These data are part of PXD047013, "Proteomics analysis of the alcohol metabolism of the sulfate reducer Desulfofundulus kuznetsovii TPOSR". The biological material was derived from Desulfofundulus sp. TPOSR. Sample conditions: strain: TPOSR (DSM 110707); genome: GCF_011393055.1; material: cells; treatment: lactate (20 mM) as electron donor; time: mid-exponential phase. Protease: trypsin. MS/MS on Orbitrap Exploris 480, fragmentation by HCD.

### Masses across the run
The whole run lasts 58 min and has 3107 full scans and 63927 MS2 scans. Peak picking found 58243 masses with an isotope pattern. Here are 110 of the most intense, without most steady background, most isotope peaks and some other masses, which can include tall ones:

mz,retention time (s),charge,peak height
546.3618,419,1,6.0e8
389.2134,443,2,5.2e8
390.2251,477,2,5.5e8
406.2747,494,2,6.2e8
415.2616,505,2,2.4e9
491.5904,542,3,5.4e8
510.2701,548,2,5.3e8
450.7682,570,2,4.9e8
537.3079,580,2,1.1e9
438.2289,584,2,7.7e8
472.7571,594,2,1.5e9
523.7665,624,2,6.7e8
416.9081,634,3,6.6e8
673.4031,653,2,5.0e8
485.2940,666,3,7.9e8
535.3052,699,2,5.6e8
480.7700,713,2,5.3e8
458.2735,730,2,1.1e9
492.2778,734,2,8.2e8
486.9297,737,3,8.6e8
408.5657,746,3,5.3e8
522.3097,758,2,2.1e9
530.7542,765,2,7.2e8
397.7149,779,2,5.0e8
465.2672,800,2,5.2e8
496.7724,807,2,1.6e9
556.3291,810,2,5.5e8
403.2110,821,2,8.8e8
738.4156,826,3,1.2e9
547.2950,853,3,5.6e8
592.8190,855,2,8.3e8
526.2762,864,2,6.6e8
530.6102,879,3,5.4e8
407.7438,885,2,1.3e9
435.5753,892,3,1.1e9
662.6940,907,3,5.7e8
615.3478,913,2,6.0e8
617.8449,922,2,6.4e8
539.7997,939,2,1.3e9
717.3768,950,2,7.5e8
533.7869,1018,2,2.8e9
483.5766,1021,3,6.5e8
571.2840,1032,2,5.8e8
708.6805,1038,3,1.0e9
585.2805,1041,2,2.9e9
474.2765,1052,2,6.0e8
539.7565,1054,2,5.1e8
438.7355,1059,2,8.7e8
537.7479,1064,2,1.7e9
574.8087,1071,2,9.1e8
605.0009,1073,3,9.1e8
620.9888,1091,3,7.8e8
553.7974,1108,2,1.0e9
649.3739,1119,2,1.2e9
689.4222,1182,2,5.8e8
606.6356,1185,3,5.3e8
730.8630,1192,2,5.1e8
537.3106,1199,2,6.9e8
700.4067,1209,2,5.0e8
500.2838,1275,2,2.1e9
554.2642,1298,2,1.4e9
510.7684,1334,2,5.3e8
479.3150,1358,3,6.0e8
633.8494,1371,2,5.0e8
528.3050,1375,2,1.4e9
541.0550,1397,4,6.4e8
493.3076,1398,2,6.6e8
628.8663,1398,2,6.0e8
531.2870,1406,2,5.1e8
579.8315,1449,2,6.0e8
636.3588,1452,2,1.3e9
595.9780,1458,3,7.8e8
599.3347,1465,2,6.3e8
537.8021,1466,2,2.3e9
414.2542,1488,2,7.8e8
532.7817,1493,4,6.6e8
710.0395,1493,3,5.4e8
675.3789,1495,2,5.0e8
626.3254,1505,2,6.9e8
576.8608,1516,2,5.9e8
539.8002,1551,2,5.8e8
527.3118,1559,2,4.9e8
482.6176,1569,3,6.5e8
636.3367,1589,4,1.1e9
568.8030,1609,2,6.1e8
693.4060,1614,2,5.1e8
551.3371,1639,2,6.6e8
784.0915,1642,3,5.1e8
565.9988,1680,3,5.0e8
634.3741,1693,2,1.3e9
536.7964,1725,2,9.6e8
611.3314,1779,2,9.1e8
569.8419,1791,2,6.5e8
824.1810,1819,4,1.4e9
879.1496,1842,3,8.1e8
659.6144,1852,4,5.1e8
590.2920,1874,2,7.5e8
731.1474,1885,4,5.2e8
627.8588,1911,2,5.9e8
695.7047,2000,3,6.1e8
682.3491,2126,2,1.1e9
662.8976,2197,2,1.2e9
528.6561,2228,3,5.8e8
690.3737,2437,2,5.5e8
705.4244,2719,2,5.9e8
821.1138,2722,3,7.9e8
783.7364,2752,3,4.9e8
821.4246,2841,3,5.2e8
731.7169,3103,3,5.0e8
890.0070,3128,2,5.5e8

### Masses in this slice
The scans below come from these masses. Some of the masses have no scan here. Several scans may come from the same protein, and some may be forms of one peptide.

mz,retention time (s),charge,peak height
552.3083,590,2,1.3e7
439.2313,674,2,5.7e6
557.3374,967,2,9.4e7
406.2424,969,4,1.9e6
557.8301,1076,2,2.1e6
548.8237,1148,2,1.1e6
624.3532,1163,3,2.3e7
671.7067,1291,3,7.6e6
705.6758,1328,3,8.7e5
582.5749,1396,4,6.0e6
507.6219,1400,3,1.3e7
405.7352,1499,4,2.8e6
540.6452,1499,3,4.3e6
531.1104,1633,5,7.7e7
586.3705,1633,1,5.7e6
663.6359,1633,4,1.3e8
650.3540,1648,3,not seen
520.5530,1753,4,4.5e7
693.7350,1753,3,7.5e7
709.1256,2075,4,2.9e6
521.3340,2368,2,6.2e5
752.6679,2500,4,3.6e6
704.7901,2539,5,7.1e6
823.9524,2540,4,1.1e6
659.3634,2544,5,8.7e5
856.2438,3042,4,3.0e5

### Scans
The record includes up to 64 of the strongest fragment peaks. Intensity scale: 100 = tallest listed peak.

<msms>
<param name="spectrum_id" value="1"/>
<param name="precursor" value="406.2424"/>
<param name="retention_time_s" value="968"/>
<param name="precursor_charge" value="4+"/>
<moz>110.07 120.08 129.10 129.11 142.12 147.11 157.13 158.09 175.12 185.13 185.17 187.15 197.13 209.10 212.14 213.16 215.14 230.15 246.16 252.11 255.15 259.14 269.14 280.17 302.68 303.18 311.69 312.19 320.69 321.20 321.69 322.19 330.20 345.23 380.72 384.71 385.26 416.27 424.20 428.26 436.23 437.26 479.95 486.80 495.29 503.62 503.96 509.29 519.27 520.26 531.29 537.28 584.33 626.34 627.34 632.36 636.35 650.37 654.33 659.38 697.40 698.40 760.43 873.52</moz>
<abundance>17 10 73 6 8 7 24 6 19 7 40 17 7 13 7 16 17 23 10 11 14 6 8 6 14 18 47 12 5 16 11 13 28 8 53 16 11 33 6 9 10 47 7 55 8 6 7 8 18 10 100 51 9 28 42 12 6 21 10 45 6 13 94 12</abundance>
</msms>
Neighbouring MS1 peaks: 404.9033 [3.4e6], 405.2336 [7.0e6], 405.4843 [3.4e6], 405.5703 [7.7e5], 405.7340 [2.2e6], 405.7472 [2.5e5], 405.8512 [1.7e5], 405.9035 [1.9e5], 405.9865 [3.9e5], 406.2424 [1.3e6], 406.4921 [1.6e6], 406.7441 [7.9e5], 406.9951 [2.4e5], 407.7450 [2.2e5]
Proposed peptide: LAHNTLVITKDAVAR
Estimated confidence: 0.99
Assigned peaks:
110.07,Imm-H
129.11,Imm-R
157.13,a2
158.09,y1-NH3
175.12,y1
185.13,b2
185.17,internal LV-CO
187.15,internal TL-CO
197.13,internal TL-H2O
209.10,internal AH
212.14,internal TK-H2O
213.16,internal LV
215.14,internal TL
230.15,internal TK
246.16,y2
252.11,internal HN
269.14,b5(2+)
321.20,y6-H2O(2+)
321.69,y6-NH3(2+)
322.19,b3
330.20,y6(2+)
345.23,y3
380.72,y7(2+)
416.27,y4
424.20,internal AHNT
428.26,y8-H2O(2+)
436.23,b4
437.26,y8(2+)
479.95,y13(3+)
486.80,y9(2+)
503.62,y14(3+)
503.96,y14(3+) M+1
509.29,a5
519.27,b5-H2O
531.29,y5
537.28,b5
632.36,b6-H2O
650.37,b6
659.38,y6
760.43,y7
873.52,y8

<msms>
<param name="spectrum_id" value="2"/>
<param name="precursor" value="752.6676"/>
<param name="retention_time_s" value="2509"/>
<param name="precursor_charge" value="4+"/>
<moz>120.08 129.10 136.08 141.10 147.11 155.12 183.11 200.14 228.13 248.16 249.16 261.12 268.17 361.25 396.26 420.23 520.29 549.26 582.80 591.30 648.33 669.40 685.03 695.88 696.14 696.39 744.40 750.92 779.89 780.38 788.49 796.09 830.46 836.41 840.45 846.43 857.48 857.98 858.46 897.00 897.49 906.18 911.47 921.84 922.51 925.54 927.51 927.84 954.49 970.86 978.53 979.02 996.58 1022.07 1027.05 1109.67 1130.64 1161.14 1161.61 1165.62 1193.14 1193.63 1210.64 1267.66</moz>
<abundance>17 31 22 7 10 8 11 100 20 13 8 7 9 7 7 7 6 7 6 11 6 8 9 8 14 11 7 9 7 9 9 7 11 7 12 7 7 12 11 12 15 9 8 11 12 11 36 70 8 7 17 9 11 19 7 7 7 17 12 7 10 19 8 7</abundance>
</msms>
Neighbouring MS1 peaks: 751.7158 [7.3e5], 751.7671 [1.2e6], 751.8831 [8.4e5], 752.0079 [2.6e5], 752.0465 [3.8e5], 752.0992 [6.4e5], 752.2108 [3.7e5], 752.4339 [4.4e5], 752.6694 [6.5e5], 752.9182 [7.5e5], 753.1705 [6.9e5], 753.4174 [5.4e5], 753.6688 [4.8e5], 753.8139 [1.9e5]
Proposed peptide: NIPGIKPMSADGLNVYDLLAHNTLVITK
Estimated confidence: 0.90
Assigned peaks:
129.10,y1-H2O
136.08,Imm-Y
147.11,y1
200.14,a2
228.13,b2
248.16,y2
268.17,internal IPG
361.25,y3
396.26,internal PGIK
591.30,b12(2+)
669.40,y12(2+)
695.88,y26(4+)
750.92,y13(2+)
788.49,y7
857.48,y15(2+)
857.98,y15(2+) M+1
925.54,y8
927.51,y26(3+)
927.84,y26(3+) M+1
996.58,y9
1027.05,y19-NH3(2+)
1109.67,y10
1193.14,y22(2+)

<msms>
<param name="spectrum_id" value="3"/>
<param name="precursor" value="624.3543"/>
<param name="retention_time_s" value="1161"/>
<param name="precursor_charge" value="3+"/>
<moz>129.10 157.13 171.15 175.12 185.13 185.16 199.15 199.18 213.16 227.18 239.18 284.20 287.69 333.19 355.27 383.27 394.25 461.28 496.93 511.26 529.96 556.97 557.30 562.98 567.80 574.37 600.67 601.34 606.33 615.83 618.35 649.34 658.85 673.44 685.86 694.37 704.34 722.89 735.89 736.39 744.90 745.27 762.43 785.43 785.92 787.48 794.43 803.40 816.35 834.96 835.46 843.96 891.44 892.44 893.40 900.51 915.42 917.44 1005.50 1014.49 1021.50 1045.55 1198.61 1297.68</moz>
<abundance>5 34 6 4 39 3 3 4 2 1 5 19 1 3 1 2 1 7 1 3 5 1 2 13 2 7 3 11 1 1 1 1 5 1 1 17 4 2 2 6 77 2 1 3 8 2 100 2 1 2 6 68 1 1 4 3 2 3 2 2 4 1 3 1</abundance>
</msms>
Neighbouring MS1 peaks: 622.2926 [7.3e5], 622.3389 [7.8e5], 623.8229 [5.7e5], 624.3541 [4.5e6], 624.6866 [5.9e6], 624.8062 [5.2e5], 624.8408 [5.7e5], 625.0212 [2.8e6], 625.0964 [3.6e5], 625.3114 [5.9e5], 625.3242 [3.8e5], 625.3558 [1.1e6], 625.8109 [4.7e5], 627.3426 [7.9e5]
Proposed peptide: ALVVTADREENVIKSAR
Estimated confidence: 0.99
Assigned peaks:
157.13,a2
171.15,internal VV-CO
175.12,y1
185.13,b2
185.16,internal LV-CO
199.15,internal VV
213.16,internal LV
284.20,b3
287.69,y5(2+)
333.19,y3
355.27,a4
383.27,b4
394.25,y7(2+)
461.28,y4
529.96,y14(3+)
562.98,y15(3+)
574.37,y5
600.67,y16(3+)
601.34,y10(2+)
618.35,prec-H2O(3+)
649.34,b12(2+)
658.85,y11(2+)
673.44,y6
685.86,y12-NH3(2+)
694.37,y12(2+)
735.89,y13-H2O(2+)
736.39,y13-NH3(2+)
744.90,y13(2+)
785.43,y14-H2O(2+)
785.92,y14-NH3(2+)
787.48,y7
794.43,y14(2+)
834.96,y15-H2O(2+)
835.46,y15-NH3(2+)
843.96,y15(2+)
900.51,y16(2+)
1198.61,b11
1297.68,b12

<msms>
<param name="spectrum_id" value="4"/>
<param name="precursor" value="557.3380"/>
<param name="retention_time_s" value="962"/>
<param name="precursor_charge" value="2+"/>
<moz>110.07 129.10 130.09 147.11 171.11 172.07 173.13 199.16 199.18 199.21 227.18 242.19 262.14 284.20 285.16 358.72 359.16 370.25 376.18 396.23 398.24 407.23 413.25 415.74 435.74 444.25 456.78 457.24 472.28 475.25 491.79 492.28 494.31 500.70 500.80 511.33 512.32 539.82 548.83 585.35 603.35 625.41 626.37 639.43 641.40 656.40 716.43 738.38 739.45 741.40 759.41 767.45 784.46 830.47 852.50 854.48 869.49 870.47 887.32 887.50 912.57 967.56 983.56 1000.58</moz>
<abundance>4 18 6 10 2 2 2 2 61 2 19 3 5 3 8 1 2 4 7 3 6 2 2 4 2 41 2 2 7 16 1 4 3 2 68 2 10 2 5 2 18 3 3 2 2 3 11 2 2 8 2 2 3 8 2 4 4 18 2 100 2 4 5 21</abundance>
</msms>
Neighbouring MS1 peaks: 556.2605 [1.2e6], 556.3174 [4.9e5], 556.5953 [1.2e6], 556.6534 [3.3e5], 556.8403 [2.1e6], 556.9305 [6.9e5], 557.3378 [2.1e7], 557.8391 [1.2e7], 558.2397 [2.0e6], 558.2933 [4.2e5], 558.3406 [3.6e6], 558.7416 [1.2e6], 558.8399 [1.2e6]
Proposed peptide: ILGNLKVNDK
Estimated confidence: 0.99
Assigned peaks:
129.10,y1-H2O
130.09,y1-NH3
147.11,y1
171.11,internal LG
172.07,internal GN
199.18,a2
227.18,b2
242.19,internal LK
262.14,y2
284.20,b3
285.16,internal LGN
358.72,y6(2+)
359.16,y3-NH3
370.25,a4
376.18,y3
398.24,b4
407.23,y7-NH3(2+)
413.25,internal GNLK
415.74,y7(2+)
435.74,y8-NH3(2+)
444.25,y8(2+)
457.24,y4-H2O
475.25,y4
491.79,y9-H2O(2+)
492.28,y9-NH3(2+)
500.80,y9(2+)
511.33,b5
548.83,prec-NH3(2+)
603.35,y5
639.43,b6
716.43,y6
830.47,y7
869.49,y8-H2O
870.47,y8-NH3
887.50,y8
967.56,b9
983.56,y9-NH3
1000.58,y9

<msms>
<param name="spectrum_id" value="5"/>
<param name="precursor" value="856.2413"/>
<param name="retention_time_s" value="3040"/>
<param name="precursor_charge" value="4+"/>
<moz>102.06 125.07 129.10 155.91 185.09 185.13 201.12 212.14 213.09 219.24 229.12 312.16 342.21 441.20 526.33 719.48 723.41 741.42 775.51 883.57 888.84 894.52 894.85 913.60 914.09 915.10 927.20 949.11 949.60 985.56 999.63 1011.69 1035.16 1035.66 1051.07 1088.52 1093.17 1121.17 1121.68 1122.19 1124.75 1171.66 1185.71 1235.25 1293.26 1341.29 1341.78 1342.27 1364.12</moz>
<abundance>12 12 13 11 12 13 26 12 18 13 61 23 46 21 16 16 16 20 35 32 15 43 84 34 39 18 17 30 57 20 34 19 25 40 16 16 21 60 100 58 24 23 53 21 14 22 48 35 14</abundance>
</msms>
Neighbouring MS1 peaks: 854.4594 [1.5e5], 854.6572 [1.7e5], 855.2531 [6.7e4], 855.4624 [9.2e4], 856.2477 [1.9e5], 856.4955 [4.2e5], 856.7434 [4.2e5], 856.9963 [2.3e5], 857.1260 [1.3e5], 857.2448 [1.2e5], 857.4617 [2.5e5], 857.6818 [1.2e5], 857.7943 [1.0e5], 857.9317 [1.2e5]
Proposed peptide: EVILATNPDVEGDATALYLAQLIKPLGLKVTR
Estimated confidence: 0.90
Assigned peaks:
102.06,a1
185.09,internal PD-CO
185.13,internal LA
201.12,a2
213.09,internal PD
229.12,b2
312.16,internal PDV
342.21,b3
441.20,internal PDVE
526.33,b5
723.41,b7-H2O
741.42,b7
775.51,y14(2+)
883.57,y8
894.52,y25(3+)
894.85,y25(3+) M+1
913.60,y16(2+)
949.11,y17(2+)
999.63,y18(2+)
1011.69,y9
1035.16,y19(2+)
1035.66,y19(2+) M+1
1121.17,y21(2+)
1121.68,y21(2+) M+1
1124.75,y10
1185.71,y22(2+)
1235.25,y23(2+)
1341.29,y25(2+)
1341.78,y25(2+) M+1

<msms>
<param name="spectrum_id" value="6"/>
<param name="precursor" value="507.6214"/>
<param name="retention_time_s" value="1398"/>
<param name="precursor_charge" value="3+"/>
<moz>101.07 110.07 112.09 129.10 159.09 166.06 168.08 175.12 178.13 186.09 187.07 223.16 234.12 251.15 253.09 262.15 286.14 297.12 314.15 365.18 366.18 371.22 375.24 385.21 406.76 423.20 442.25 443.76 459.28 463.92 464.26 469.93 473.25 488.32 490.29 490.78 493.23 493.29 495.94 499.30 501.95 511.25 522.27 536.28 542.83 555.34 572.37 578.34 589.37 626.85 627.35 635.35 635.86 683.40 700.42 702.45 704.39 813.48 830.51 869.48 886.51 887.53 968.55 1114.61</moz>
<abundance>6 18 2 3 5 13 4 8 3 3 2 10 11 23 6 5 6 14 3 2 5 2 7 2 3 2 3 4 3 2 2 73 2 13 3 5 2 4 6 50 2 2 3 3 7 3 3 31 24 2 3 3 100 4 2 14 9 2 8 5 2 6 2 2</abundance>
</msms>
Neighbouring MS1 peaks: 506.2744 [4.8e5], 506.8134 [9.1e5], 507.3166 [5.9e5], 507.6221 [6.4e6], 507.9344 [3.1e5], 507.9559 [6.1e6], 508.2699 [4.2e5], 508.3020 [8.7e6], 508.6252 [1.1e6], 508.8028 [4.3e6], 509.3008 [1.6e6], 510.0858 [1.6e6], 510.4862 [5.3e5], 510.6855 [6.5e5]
Proposed peptide: LHDAVVWQLAGRR
Estimated confidence: 0.99
Assigned peaks:
101.07,Imm-Q
110.07,Imm-H
112.09,Imm-R-NH3
159.09,Imm-W
175.12,y1
187.07,internal DA
223.16,a2
251.15,b2
253.09,internal HD
286.14,internal DAV
366.18,b3
371.22,y3-NH3
385.21,internal DAVV
423.20,internal HDAV
442.25,y4-NH3
443.76,y7(2+)
459.28,y4
469.93,y12(3+)
493.29,y8(2+)
501.95,prec-NH3(3+)
536.28,b5
542.83,y9(2+)
555.34,y5-NH3
572.37,y5
578.34,y10(2+)
626.85,y11-H2O(2+)
627.35,y11-NH3(2+)
635.35,b6
635.86,y11(2+)
683.40,y6-NH3
700.42,y6
704.39,y12(2+)
869.48,y7-NH3
886.51,y7
968.55,y8-NH3

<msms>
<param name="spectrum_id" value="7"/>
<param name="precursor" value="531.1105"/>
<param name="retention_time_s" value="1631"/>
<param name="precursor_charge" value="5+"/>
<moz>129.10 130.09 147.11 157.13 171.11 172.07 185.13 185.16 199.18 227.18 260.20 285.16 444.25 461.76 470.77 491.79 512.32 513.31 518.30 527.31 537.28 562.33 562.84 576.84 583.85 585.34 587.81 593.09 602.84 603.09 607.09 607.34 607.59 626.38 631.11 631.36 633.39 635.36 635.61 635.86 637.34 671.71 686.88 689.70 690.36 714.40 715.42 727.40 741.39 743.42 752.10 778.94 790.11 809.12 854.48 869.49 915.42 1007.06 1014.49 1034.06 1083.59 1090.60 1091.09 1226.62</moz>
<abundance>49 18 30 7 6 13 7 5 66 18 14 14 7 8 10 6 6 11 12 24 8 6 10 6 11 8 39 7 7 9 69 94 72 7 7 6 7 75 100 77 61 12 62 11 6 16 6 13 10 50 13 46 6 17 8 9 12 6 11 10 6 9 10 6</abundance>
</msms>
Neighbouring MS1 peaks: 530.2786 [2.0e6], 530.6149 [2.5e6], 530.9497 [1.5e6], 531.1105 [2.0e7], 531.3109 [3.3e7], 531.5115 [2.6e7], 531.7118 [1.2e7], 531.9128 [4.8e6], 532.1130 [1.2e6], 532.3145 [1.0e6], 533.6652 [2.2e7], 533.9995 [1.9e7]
Proposed peptide: ILGNLKVNDKALVVTADREENVIK
Estimated confidence: 0.99
Assigned peaks:
129.10,y1-H2O
130.09,y1-NH3
147.11,y1
199.18,a2
227.18,b2
260.20,y2
285.16,internal LGN
444.25,y7(2+)
537.28,y9(2+)
562.33,y15(3+)
583.85,b11(2+)
587.81,y10(2+)
637.34,y11(2+)
671.71,y18(3+)
686.88,y12(2+)
714.40,y19(3+)
743.42,y13(2+)
752.10,y20(3+)
778.94,y14(2+)
790.11,y21(3+)
809.12,y22(3+)
869.49,y7-H2O
1007.06,y18(2+)

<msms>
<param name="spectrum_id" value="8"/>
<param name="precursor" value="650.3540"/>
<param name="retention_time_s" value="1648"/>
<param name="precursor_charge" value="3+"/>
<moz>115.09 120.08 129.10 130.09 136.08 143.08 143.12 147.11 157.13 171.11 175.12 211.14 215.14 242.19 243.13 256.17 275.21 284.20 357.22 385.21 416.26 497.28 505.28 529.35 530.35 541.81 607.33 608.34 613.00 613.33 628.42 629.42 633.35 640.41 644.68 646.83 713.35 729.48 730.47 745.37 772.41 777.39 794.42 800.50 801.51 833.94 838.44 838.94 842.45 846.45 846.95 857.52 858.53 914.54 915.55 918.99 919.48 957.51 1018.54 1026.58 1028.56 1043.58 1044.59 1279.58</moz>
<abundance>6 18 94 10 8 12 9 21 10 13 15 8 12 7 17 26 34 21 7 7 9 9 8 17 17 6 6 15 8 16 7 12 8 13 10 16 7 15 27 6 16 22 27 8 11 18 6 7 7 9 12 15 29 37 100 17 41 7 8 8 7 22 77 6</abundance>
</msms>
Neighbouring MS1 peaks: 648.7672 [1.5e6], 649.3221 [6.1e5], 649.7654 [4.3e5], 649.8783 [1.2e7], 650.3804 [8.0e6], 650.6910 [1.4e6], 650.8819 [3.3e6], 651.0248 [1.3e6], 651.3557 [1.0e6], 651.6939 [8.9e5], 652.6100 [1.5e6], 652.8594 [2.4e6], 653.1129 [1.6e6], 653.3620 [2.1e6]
Proposed peptide: unidentified
A peptide near this m/z would explain some peaks: AAIEGGATVIQLR, charge 2, m/z 649.88; its peaks: b2 143.08, y1 175.12, b3 256.17, b4 385.21, y3 416.26, y5 628.42, y7 800.50, y8 857.52, y9 914.54, y10 1043.58

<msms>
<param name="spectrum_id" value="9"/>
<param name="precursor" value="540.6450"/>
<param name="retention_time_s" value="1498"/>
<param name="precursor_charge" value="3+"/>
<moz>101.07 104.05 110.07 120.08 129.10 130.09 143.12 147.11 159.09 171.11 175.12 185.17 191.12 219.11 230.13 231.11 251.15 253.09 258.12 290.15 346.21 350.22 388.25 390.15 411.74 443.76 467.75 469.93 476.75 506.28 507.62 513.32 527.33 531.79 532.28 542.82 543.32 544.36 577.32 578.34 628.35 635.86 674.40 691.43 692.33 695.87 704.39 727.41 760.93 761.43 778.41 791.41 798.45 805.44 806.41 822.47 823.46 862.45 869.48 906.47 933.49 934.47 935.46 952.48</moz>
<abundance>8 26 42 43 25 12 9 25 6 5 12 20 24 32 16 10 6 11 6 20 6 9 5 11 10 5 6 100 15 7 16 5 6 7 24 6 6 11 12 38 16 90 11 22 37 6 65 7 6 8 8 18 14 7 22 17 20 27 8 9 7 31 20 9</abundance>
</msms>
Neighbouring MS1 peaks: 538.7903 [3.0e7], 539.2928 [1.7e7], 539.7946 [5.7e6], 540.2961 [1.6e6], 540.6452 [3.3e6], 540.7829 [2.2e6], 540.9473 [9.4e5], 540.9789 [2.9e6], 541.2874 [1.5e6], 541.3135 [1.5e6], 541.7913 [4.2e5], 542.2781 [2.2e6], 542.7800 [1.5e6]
Relative to scan 6, this peptide measures about 99.07 Da heavier. The peaks in common include scan 6's y1, y7(2+), y9(2+), y10(2+), y11(2+), y12(2+) and y12(3+). Shifted by that mass: that scan's b2 to 350.22 (b3 here).
Proposed peptide: VLHDAVVWQLAGRR
Estimated confidence: 0.99
Assigned peaks:
101.07,Imm-Q
110.07,Imm-H
159.09,Imm-W
175.12,y1
185.17,a2
350.22,b3
443.76,y7(2+)
469.93,y12(3+)
507.62,y13(3+)
542.82,y9(2+)
543.32,y9(2+) M+1
578.34,y10(2+)
635.86,y11(2+)
695.87,y12-NH3(2+)
704.39,y12(2+)
760.93,y13(2+)
761.43,y13(2+) M+1
869.48,y7-NH3

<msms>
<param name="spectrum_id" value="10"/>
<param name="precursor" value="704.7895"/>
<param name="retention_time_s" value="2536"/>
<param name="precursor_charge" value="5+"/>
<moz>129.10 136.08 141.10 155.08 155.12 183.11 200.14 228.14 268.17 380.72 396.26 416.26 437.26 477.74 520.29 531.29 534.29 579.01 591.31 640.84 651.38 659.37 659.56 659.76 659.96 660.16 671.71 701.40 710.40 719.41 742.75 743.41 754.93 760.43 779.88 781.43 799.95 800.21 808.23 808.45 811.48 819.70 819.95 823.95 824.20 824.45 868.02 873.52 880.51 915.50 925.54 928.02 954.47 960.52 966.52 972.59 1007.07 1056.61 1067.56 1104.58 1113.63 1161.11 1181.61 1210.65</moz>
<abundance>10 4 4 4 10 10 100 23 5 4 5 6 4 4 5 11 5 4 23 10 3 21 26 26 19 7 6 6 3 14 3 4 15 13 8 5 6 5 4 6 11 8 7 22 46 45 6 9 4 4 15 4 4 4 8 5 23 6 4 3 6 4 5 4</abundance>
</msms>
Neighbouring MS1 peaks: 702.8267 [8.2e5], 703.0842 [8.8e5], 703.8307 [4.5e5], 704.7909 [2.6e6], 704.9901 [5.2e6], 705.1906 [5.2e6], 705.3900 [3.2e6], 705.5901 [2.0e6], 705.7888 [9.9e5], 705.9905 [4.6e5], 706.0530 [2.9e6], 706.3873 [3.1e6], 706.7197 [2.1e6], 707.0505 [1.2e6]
Relative to scan 2, the neutral mass is about 512.27 Da heavier. The peaks in common include scan 2's b2 and b12(2+). Moved by the same mass, divided by the ion's charge: scan 2's y2 to 760.43 (y7 here), y3 to 873.52 (y8 here), y12(2+) to 925.54 (y17(2+) here), y13(2+) to 1007.07 (y18(2+) here), y15(2+) to 1113.63 (y20(2+) here).
Proposed peptide: NIPGIKPMSADGLNVYDLLAHNTLVITKDAVAR
Estimated confidence: 0.99
Assigned peaks:
136.08,Imm-Y
155.08,internal PG
200.14,a2
228.14,b2
268.17,internal IPG
380.72,y7(2+)
396.26,internal PGIK
416.26,y4
437.26,y8(2+)
531.29,y5
579.01,y16(3+)
591.31,b12(2+)
671.71,y18(3+)
710.40,y13-H2O(2+)
719.41,y13(2+)
742.75,y20(3+)
743.41,y7-NH3
754.93,y14(2+)
760.43,y7
811.48,y15(2+)
868.02,y16(2+)
873.52,y8
925.54,y17(2+)
966.52,y27(3+)
972.59,y9
1007.07,y18(2+)
1056.61,y19(2+)
1113.63,y20(2+)
1181.61,b12

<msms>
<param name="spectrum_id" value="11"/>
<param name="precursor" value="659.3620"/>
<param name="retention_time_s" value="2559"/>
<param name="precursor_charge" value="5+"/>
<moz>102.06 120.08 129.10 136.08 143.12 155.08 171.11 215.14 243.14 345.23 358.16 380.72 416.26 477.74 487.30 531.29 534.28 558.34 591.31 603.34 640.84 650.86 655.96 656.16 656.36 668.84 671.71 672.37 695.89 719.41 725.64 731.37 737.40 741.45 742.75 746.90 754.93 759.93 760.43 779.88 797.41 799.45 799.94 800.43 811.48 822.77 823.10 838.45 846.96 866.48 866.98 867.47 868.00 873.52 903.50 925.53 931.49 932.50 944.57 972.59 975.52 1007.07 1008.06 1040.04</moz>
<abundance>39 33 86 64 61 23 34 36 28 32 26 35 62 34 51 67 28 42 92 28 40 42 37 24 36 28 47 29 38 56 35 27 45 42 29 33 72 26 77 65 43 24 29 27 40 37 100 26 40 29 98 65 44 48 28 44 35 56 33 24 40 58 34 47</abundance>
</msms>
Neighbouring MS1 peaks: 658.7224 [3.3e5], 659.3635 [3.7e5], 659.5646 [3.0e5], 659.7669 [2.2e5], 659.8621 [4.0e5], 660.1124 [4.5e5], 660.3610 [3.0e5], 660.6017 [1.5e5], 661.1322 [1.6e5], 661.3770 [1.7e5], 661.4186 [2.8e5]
Compared with scan 10, the neutral mass is about 227.14 Da lighter. Shared peaks include that scan's y13(2+), y14(2+), y15(2+), y16(2+), y17(2+), y18(2+), y18(3+) and y20(3+). Moved by the same mass, divided by the ion's charge: that scan's b12(2+) to 477.74 (b10(2+) here).
Proposed peptide: PGIKPMSADGLNVYDLLAHNTLVITKDAVAR
Estimated confidence: 0.99
Assigned peaks:
136.08,Imm-Y
143.12,internal GI-CO
155.08,b2
171.11,internal GI
215.14,internal TL
345.23,y3
380.72,y7(2+)
416.26,y4
477.74,b10(2+)
531.29,y5
534.28,b11(2+)
591.31,b12(2+)
640.84,b13(2+)
655.96,prec-NH3(5+)
656.16,prec-NH3(5+) M+1
656.36,prec-NH3(5+) M+2
671.71,y18(3+)
719.41,y13(2+)
742.75,y20(3+)
754.93,y14(2+)
760.43,y7
779.88,b15(2+)
799.45,y22(3+)
811.48,y15(2+)
868.00,y16(2+)
873.52,y8
925.53,y17(2+)
972.59,y9
1007.07,y18(2+)

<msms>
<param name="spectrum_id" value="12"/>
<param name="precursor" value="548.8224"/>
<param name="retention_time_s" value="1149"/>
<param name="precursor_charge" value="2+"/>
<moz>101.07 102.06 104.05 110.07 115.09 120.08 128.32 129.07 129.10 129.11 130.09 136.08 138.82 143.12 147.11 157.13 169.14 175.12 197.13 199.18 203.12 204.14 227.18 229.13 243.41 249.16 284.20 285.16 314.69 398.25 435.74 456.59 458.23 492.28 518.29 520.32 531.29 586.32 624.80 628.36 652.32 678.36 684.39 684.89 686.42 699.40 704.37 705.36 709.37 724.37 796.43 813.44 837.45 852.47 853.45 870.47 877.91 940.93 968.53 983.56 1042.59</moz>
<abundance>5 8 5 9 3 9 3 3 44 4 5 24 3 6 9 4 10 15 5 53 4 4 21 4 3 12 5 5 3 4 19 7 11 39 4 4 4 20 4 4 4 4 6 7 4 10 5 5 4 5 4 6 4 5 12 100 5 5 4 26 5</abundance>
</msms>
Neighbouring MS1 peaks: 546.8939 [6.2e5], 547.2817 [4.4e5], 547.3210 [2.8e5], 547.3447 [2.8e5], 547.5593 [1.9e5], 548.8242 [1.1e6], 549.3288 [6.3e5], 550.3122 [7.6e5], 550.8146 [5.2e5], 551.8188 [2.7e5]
Proposed peptide: ILGNLKVD(-h2o)DK
Estimated confidence: 0.45
Other contenders: ILGNLKVDD(-h2o)K (prob. 0.45)
Assigned peaks (best match):
129.10,y1-H2O
130.09,y1-NH3
147.11,y1
199.18,a2
227.18,b2
284.20,b3
285.16,internal LGN
398.25,b4
435.74,y8(2+)
458.23,y4
492.28,y9(2+)
586.32,y5
699.40,y6
796.43,y7-NH3
813.44,y7
852.47,y8-H2O
853.45,y8-NH3
870.47,y8
983.56,y9

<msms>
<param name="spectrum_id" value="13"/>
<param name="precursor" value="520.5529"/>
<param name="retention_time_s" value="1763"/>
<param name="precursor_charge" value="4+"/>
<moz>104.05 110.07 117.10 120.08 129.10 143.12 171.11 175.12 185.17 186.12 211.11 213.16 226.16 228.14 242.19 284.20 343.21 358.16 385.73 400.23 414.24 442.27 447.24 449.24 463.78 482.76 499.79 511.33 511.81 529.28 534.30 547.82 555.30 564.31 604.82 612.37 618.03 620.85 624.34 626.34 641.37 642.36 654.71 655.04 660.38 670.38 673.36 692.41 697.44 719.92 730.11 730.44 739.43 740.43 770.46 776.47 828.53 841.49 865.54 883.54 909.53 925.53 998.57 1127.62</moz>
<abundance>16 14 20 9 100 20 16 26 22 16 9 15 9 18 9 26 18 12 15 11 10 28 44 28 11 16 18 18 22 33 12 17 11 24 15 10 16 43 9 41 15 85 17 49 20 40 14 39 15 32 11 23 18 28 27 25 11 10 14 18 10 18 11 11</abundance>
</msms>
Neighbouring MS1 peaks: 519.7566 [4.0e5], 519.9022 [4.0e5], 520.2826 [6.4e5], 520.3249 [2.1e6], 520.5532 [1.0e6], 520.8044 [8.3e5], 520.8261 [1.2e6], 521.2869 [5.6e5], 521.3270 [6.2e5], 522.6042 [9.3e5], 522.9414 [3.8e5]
Proposed peptide: VQDGKIVVLEDLKLEQPR
Estimated confidence: 0.99
Assigned peaks:
175.12,y1
185.17,internal IV-CO
186.12,internal GK
211.11,b2-NH3
213.16,internal IV
228.14,b2
242.19,internal KI
358.16,internal LED
385.73,y6(2+)
400.23,y3
414.24,y10(3+)
442.27,y7(2+)
499.79,y8(2+)
529.28,y4
555.30,y9-H2O(2+)
564.31,y9(2+)
618.03,y16(3+)
620.85,y10(2+)
624.34,b6-NH3
641.37,b6
642.36,y5
670.38,y11(2+)
719.92,y12(2+)
740.43,b7
770.46,y6
776.47,y13(2+)
865.54,y7-H2O
883.54,y7
998.57,y8
1127.62,y9

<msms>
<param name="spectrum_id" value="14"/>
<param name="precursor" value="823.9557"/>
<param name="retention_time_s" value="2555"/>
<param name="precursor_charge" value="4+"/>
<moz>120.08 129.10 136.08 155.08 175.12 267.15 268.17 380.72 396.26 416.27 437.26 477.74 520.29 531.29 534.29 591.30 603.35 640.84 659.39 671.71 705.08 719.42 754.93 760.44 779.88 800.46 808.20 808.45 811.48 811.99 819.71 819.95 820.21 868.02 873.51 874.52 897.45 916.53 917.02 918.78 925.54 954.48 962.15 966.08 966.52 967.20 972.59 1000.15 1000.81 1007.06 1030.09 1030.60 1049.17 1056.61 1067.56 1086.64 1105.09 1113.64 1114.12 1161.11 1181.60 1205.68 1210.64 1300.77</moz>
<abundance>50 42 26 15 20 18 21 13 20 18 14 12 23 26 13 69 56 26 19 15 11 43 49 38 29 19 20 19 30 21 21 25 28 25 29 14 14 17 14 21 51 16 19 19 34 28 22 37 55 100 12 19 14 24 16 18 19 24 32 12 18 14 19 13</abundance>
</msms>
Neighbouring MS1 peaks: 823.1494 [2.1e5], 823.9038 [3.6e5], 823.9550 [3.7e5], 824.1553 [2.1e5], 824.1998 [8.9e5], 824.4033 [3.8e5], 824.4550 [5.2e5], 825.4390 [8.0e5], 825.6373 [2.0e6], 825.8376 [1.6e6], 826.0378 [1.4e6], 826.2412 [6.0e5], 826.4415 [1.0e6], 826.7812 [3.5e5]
The same neutral mass as scan 11, at another charge and at about the same time. Recurring here: that scan's y8, y9, y13(2+), y14(2+), y15(2+), y17(2+), y18(2+) and y18(3+).
Proposed peptide: PGIKPMSADGLNVYDLLAHNTLVITKDAVAR
Estimated confidence: 0.99
Assigned peaks:
136.08,Imm-Y
155.08,b2
175.12,y1
268.17,b3
380.72,y7(2+)
396.26,b4
416.27,y4
437.26,y8(2+)
477.74,b10(2+)
531.29,y5
534.29,b11(2+)
591.30,b12(2+)
640.84,b13(2+)
659.39,y6
671.71,y18(3+)
719.42,y13(2+)
754.93,y14(2+)
760.44,y7
779.88,b15(2+)
811.48,y15(2+)
819.71,prec-NH3(4+)
868.02,y16(2+)
873.51,y8
897.45,b9
916.53,y17-H2O(2+)
917.02,y17-NH3(2+)
925.54,y17(2+)
954.48,b10
966.52,y27(3+)
972.59,y9
1007.06,y18(2+)
1056.61,y19(2+)
1067.56,b11
1113.64,y20(2+)
1161.11,b22(2+)
1181.60,b12
1210.64,b23(2+)
1300.77,y12

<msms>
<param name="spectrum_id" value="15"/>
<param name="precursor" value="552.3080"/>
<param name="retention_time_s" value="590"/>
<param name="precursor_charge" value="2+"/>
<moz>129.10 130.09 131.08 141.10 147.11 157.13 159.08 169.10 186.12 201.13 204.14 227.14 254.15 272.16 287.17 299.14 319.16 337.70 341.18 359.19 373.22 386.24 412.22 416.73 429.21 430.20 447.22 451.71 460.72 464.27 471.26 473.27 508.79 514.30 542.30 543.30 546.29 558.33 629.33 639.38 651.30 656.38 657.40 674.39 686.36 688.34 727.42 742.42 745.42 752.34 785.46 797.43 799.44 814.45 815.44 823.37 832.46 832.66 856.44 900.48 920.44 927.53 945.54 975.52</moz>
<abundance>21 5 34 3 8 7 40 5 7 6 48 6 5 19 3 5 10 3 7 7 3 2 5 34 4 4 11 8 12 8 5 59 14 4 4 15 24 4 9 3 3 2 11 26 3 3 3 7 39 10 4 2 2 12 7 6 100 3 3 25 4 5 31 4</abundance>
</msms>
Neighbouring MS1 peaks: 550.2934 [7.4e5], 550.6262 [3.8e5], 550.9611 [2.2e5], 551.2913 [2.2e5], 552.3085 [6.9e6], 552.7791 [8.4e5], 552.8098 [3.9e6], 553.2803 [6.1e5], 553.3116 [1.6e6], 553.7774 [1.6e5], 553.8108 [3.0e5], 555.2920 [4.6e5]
Proposed peptide: SALSAKVQDGK
Estimated confidence: 0.99
Assigned peaks:
129.10,y1-H2O
130.09,y1-NH3
131.08,a2
147.11,y1
159.08,b2
186.12,y2-H2O
201.13,internal LS
204.14,y2
254.15,b3-H2O
272.16,b3
287.17,internal SAK
319.16,y3
337.70,y6(2+)
341.18,b4-H2O
359.19,b4
373.22,y7(2+)
386.24,internal SAKV
412.22,b5-H2O
416.73,y8(2+)
429.21,y4-H2O
430.20,y4-NH3
447.22,y4
464.27,y9-H2O(2+)
473.27,y9(2+)
508.79,y10(2+)
543.30,prec-H2O(2+)
546.29,y5
558.33,b6
639.38,b7-H2O
656.38,y6-H2O
657.40,b7
674.39,y6
727.42,y7-H2O
745.42,y7
785.46,b8
814.45,y8-H2O
832.46,y8
900.48,b9
927.53,y9-H2O
945.54,y9

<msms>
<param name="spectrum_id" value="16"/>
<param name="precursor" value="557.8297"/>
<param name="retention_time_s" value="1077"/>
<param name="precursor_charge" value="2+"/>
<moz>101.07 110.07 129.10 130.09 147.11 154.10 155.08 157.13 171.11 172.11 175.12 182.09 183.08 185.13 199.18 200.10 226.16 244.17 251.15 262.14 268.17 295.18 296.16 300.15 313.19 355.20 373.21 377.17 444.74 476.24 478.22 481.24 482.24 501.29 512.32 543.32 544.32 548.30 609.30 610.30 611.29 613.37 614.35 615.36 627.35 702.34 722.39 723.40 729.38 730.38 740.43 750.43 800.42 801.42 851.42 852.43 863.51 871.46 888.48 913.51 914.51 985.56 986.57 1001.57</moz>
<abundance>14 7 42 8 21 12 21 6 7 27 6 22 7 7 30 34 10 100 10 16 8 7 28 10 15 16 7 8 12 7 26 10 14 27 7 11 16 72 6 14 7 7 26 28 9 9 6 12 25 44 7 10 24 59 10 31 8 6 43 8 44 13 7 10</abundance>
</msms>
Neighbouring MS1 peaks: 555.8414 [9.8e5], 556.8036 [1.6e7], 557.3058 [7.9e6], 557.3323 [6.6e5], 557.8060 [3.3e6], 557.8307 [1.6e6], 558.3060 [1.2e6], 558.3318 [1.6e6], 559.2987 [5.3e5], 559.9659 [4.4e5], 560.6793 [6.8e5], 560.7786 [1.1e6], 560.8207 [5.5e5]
Proposed peptide: ILGNLKVDDK
Estimated confidence: 0.99
Assigned peaks:
129.10,y1-H2O
130.09,y1-NH3
147.11,y1
199.18,a2
262.14,y2
377.17,y3
444.74,y8(2+)
476.24,y4
501.29,y9(2+)
871.46,y8-NH3
888.48,y8
1001.57,y9
Probably mixed in: QALADAGLEPK, charge 2, m/z 556.80; its peaks: b2 200.10, y2 244.17, b3 313.19, y3 373.21, y5 543.32, y6 614.35, y7 729.38, y8 800.42, y9 913.51

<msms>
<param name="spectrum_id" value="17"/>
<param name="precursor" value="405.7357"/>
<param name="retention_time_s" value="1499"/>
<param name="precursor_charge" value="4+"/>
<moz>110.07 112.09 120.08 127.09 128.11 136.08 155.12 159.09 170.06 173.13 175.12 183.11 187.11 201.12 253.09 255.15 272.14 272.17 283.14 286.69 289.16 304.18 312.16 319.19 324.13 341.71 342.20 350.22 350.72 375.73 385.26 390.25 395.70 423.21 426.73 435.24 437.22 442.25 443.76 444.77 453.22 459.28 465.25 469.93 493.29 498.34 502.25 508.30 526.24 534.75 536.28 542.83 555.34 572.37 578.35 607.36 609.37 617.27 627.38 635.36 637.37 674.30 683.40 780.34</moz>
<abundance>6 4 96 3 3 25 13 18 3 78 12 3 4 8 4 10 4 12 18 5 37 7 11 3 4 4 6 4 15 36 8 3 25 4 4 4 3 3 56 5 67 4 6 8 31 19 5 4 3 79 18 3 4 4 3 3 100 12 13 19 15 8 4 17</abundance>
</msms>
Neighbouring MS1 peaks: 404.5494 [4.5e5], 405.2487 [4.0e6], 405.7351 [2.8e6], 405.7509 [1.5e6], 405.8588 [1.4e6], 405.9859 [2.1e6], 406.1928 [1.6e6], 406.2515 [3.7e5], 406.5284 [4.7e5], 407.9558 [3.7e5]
Same neutral mass as scan 9, in a different charge state and at about the same time. The peaks in common include that scan's b3, y1, y7(2+), y9(2+), y10(2+) and y12(3+).
Proposed peptide: VLHDAVVWQLAGRR
Estimated confidence: 0.99
Assigned peaks:
110.07,Imm-H
112.09,Imm-R-NH3
159.09,Imm-W
175.12,y1
286.69,y5(2+)
324.13,internal HDA
342.20,y6-NH3(2+)
350.22,b3
350.72,y6(2+)
435.24,y7-NH3(2+)
437.22,internal LHDA
442.25,y4-NH3
443.76,y7(2+)
459.28,y4
465.25,b4
469.93,y12(3+)
493.29,y8(2+)
536.28,b5
542.83,y9(2+)
555.34,y5-NH3
572.37,y5
578.35,y10(2+)
607.36,a6
635.36,b6
683.40,y6-NH3

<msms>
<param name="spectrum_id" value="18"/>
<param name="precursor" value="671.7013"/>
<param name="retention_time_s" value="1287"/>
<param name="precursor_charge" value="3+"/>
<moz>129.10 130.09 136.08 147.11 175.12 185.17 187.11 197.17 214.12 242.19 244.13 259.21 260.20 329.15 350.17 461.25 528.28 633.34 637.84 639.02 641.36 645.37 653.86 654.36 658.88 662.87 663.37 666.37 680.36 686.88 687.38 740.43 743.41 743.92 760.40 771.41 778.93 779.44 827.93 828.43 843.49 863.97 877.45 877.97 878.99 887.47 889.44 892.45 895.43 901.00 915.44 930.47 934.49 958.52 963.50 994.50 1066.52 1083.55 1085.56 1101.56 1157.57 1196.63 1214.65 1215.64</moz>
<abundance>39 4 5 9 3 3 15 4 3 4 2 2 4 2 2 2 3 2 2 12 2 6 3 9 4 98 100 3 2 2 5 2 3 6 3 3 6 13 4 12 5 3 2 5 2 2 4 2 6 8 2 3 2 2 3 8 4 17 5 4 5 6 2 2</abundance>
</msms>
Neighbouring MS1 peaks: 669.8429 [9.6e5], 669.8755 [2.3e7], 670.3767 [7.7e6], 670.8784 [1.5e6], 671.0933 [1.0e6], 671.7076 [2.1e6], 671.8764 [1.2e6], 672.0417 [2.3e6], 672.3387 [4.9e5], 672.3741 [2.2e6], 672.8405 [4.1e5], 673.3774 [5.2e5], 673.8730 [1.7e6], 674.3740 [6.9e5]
Relative to scan 7, the neutral mass is about 638.43 Da lighter. Shared peaks include that scan's y1, y2, y12(2+), y13(2+) and y14(2+).
Proposed peptide: VNDKALVVTADREENVIK
Estimated confidence: 0.90
Assigned peaks:
129.10,y1-H2O
130.09,y1-NH3
147.11,y1
214.12,b2
242.19,y2-H2O
260.20,y2
329.15,b3
528.28,b5
633.34,b12-NH3(2+)
641.36,b6
686.88,y12(2+)
740.43,b7
743.41,y13(2+)
778.93,y14(2+)
827.93,b15(2+)
877.45,b16(2+)
1157.57,y10-NH3

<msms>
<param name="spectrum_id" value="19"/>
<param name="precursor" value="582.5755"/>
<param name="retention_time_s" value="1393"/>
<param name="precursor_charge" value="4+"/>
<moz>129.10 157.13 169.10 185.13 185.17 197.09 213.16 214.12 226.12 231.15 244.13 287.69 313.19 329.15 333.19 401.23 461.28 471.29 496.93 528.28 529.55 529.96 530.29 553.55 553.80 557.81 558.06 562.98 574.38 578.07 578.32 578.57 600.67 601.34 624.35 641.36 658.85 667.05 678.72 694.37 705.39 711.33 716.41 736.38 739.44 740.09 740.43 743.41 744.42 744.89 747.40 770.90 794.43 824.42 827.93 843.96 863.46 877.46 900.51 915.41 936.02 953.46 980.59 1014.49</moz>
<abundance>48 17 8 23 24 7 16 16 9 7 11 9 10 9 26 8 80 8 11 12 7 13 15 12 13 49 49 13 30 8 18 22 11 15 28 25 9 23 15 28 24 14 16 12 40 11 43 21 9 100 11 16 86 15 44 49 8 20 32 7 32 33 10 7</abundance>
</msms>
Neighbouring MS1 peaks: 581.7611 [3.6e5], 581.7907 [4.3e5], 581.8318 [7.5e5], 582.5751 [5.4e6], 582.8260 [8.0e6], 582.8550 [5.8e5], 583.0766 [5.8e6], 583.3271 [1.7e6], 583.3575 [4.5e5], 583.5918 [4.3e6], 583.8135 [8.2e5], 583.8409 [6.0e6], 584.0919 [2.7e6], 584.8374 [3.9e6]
Relative to scan 18, the neutral mass is about 314.19 Da heavier. Shared peaks include that scan's b2, b3, b5, b6, b7, b15(2+) and b16(2+). Shifted by that mass, divided by the ion's charge: scan 18's y2 to 574.38 (y5 here), y12(2+) to 843.96 (y15(2+) here), y13(2+) to 900.51 (y16(2+) here), y14(2+) to 936.02 (y17(2+) here).
Proposed peptide: VNDKALVVTADREENVIKSAR
Estimated confidence: 0.99
Assigned peaks:
157.13,internal AL-CO
185.13,internal AL
185.17,internal LV-CO
197.09,b2-NH3
213.16,internal LV
214.12,b2
231.15,y4(2+)
244.13,internal DK
287.69,y5(2+)
329.15,b3
333.19,y3
401.23,y10(3+)
461.28,y4
496.93,y13(3+)
528.28,b5
529.96,y14(3+)
530.29,y14(3+) M+1
557.81,y20(4+)
558.06,y20(4+) M+1
562.98,y15(3+)
574.38,y5
578.07,prec-H2O(4+)
578.32,prec-NH3(4+)
578.57,prec-NH3(4+) M+1
600.67,y16(3+)
601.34,y10(2+)
624.35,y17(3+)
641.36,b6
658.85,y11(2+)
667.05,y18(3+)
694.37,y12(2+)
705.39,y19(3+)
736.38,y13-NH3(2+)
740.43,b7
743.41,y20(3+)
744.89,y13(2+)
770.90,b14(2+)
794.43,y14(2+)
827.93,b15(2+)
843.96,y15(2+)
877.46,b16(2+)
900.51,y16(2+)
936.02,y17(2+)

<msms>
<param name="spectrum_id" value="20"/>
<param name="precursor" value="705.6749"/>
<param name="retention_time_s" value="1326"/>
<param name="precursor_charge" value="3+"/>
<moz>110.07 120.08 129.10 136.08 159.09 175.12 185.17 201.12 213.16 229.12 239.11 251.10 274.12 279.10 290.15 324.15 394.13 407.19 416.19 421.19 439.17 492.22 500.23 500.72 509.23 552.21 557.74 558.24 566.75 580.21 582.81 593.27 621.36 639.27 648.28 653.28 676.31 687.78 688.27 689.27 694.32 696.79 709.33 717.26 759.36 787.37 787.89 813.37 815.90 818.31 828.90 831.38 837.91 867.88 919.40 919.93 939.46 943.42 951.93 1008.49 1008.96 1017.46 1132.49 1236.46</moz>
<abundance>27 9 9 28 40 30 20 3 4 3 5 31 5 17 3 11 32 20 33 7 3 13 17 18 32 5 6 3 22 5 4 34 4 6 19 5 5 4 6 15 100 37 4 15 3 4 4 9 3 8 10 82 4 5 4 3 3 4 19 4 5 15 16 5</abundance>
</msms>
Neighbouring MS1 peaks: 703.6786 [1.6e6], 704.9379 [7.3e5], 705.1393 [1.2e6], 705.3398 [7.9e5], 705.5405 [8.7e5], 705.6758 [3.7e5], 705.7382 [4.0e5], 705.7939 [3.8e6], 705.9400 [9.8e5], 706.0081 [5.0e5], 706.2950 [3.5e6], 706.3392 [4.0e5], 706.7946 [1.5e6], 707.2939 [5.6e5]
Proposed peptide: unknown
A peptide near this m/z would explain some peaks: DYDWHTTAMDR, charge 2, m/z 705.79; its peaks: y1 175.12, b2 279.10, y2 290.15, b3 394.13, y3 421.19, y4 492.22, y5 593.27, y6 694.32, b5 717.26, b6 818.31, y7 831.38, y8 1017.46, y9 1132.49, b10 1236.46

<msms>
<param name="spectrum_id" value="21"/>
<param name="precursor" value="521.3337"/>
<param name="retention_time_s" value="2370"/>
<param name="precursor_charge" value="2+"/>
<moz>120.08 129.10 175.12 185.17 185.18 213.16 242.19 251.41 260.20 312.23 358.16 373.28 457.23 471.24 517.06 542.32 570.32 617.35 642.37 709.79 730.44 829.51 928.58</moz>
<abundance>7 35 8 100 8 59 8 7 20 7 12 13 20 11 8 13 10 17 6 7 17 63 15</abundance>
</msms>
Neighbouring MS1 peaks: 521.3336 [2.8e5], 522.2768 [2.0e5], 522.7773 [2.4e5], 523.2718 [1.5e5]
Proposed peptide: IVVLEDLKL
Estimated confidence: 0.99
Assigned peaks:
185.17,a2
213.16,b2
242.19,y2-H2O
260.20,y2
312.23,b3
358.16,internal LED
373.28,y3
457.23,internal VLED
471.24,internal LEDL
617.35,y5
730.44,y6
829.51,y7
928.58,y8

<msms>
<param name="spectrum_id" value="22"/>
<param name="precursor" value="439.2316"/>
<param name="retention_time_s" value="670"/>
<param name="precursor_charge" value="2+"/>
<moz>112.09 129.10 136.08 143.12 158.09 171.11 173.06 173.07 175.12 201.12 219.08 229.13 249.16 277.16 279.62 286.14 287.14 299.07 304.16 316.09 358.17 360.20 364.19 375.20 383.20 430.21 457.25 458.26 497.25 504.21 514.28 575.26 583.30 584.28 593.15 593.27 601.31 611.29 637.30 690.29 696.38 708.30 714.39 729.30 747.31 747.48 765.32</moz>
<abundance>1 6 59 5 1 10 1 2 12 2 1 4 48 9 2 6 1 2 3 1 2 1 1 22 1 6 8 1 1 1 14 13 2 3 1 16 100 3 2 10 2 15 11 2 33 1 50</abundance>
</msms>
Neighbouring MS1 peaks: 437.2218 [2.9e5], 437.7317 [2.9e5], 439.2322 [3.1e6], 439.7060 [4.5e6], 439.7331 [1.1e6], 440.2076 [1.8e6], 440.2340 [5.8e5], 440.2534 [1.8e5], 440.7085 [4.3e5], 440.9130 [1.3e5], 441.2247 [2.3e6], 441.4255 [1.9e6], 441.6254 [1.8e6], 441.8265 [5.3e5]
Proposed peptide: YLSGPANR
Estimated confidence: 0.99
Assigned peaks:
112.09,Imm-R-NH3
136.08,Imm-Y
158.09,y1-NH3
175.12,y1
201.12,internal LS
229.13,y4(2+)
249.16,a2
277.16,b2
360.20,y3
364.19,b3
457.25,y4
497.25,y5-NH3
514.28,y5
583.30,y6-H2O
584.28,y6-NH3
601.31,y6
696.38,y7-H2O
714.39,y7

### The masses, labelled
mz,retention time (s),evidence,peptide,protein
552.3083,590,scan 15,SALSAKVQDGK,rplD
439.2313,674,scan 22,YLSGPANR,recR
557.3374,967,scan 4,ILGNLKVNDK,rplD
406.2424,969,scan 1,LAHNTLVITKDAVAR,rplD
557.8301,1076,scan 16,ILGNLKVDDK,rplD (or a close relative)
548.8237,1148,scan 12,ILGNLKVD(-h2o)DK (site uncertain),rplD (or a close relative)
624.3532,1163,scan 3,ALVVTADREENVIKSAR,rplD
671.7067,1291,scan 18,VNDKALVVTADREENVIK,rplD
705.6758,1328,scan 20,unlabelled,-
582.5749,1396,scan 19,VNDKALVVTADREENVIKSAR,rplD
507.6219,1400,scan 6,LHDAVVWQLAGRR,rplD
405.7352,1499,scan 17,VLHDAVVWQLAGRR,rplD
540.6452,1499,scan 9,VLHDAVVWQLAGRR,rplD
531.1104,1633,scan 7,ILGNLKVNDKALVVTADREENVIK,rplD
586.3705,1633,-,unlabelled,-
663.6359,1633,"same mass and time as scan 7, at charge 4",ILGNLKVNDKALVVTADREENVIK,rplD
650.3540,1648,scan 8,unlabelled,-
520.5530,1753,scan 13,VQDGKIVVLEDLKLEQPR,rplD
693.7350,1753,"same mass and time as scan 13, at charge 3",VQDGKIVVLEDLKLEQPR,rplD
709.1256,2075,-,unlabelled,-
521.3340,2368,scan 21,IVVLEDLKL,rplD
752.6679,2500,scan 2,NIPGIKPMSADGLNVYDLLAHNTLVITK,rplD
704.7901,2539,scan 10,NIPGIKPMSADGLNVYDLLAHNTLVITKDAVAR,rplD
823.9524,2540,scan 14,PGIKPMSADGLNVYDLLAHNTLVITKDAVAR,rplD
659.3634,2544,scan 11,PGIKPMSADGLNVYDLLAHNTLVITKDAVAR,rplD
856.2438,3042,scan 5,EVILATNPDVEGDATALYLAQLIKPLGLKVTR,recR

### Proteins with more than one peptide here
- Scans 1, 2, 3, 4, 6, 7, 9, 10, 11, 12, 13, 14, 15, 16, 17, 18, 19 and 21: 15 peptides of Large ribosomal subunit protein uL4 (rplD, A0A1M6G7V7, Desulfofundulus thermosubterraneus). These scans cover residues 32-45, 112-135 and 142-201 of its 208 residues. 1 of the peptides could also come from a close relative.
- Scans 5 and 22: 2 peptides of Recombination protein RecR (recR, A0A1M6HTX5, Desulfofundulus thermosubterraneus). These scans cover residues 3-10 and 139-170 of its 199 residues.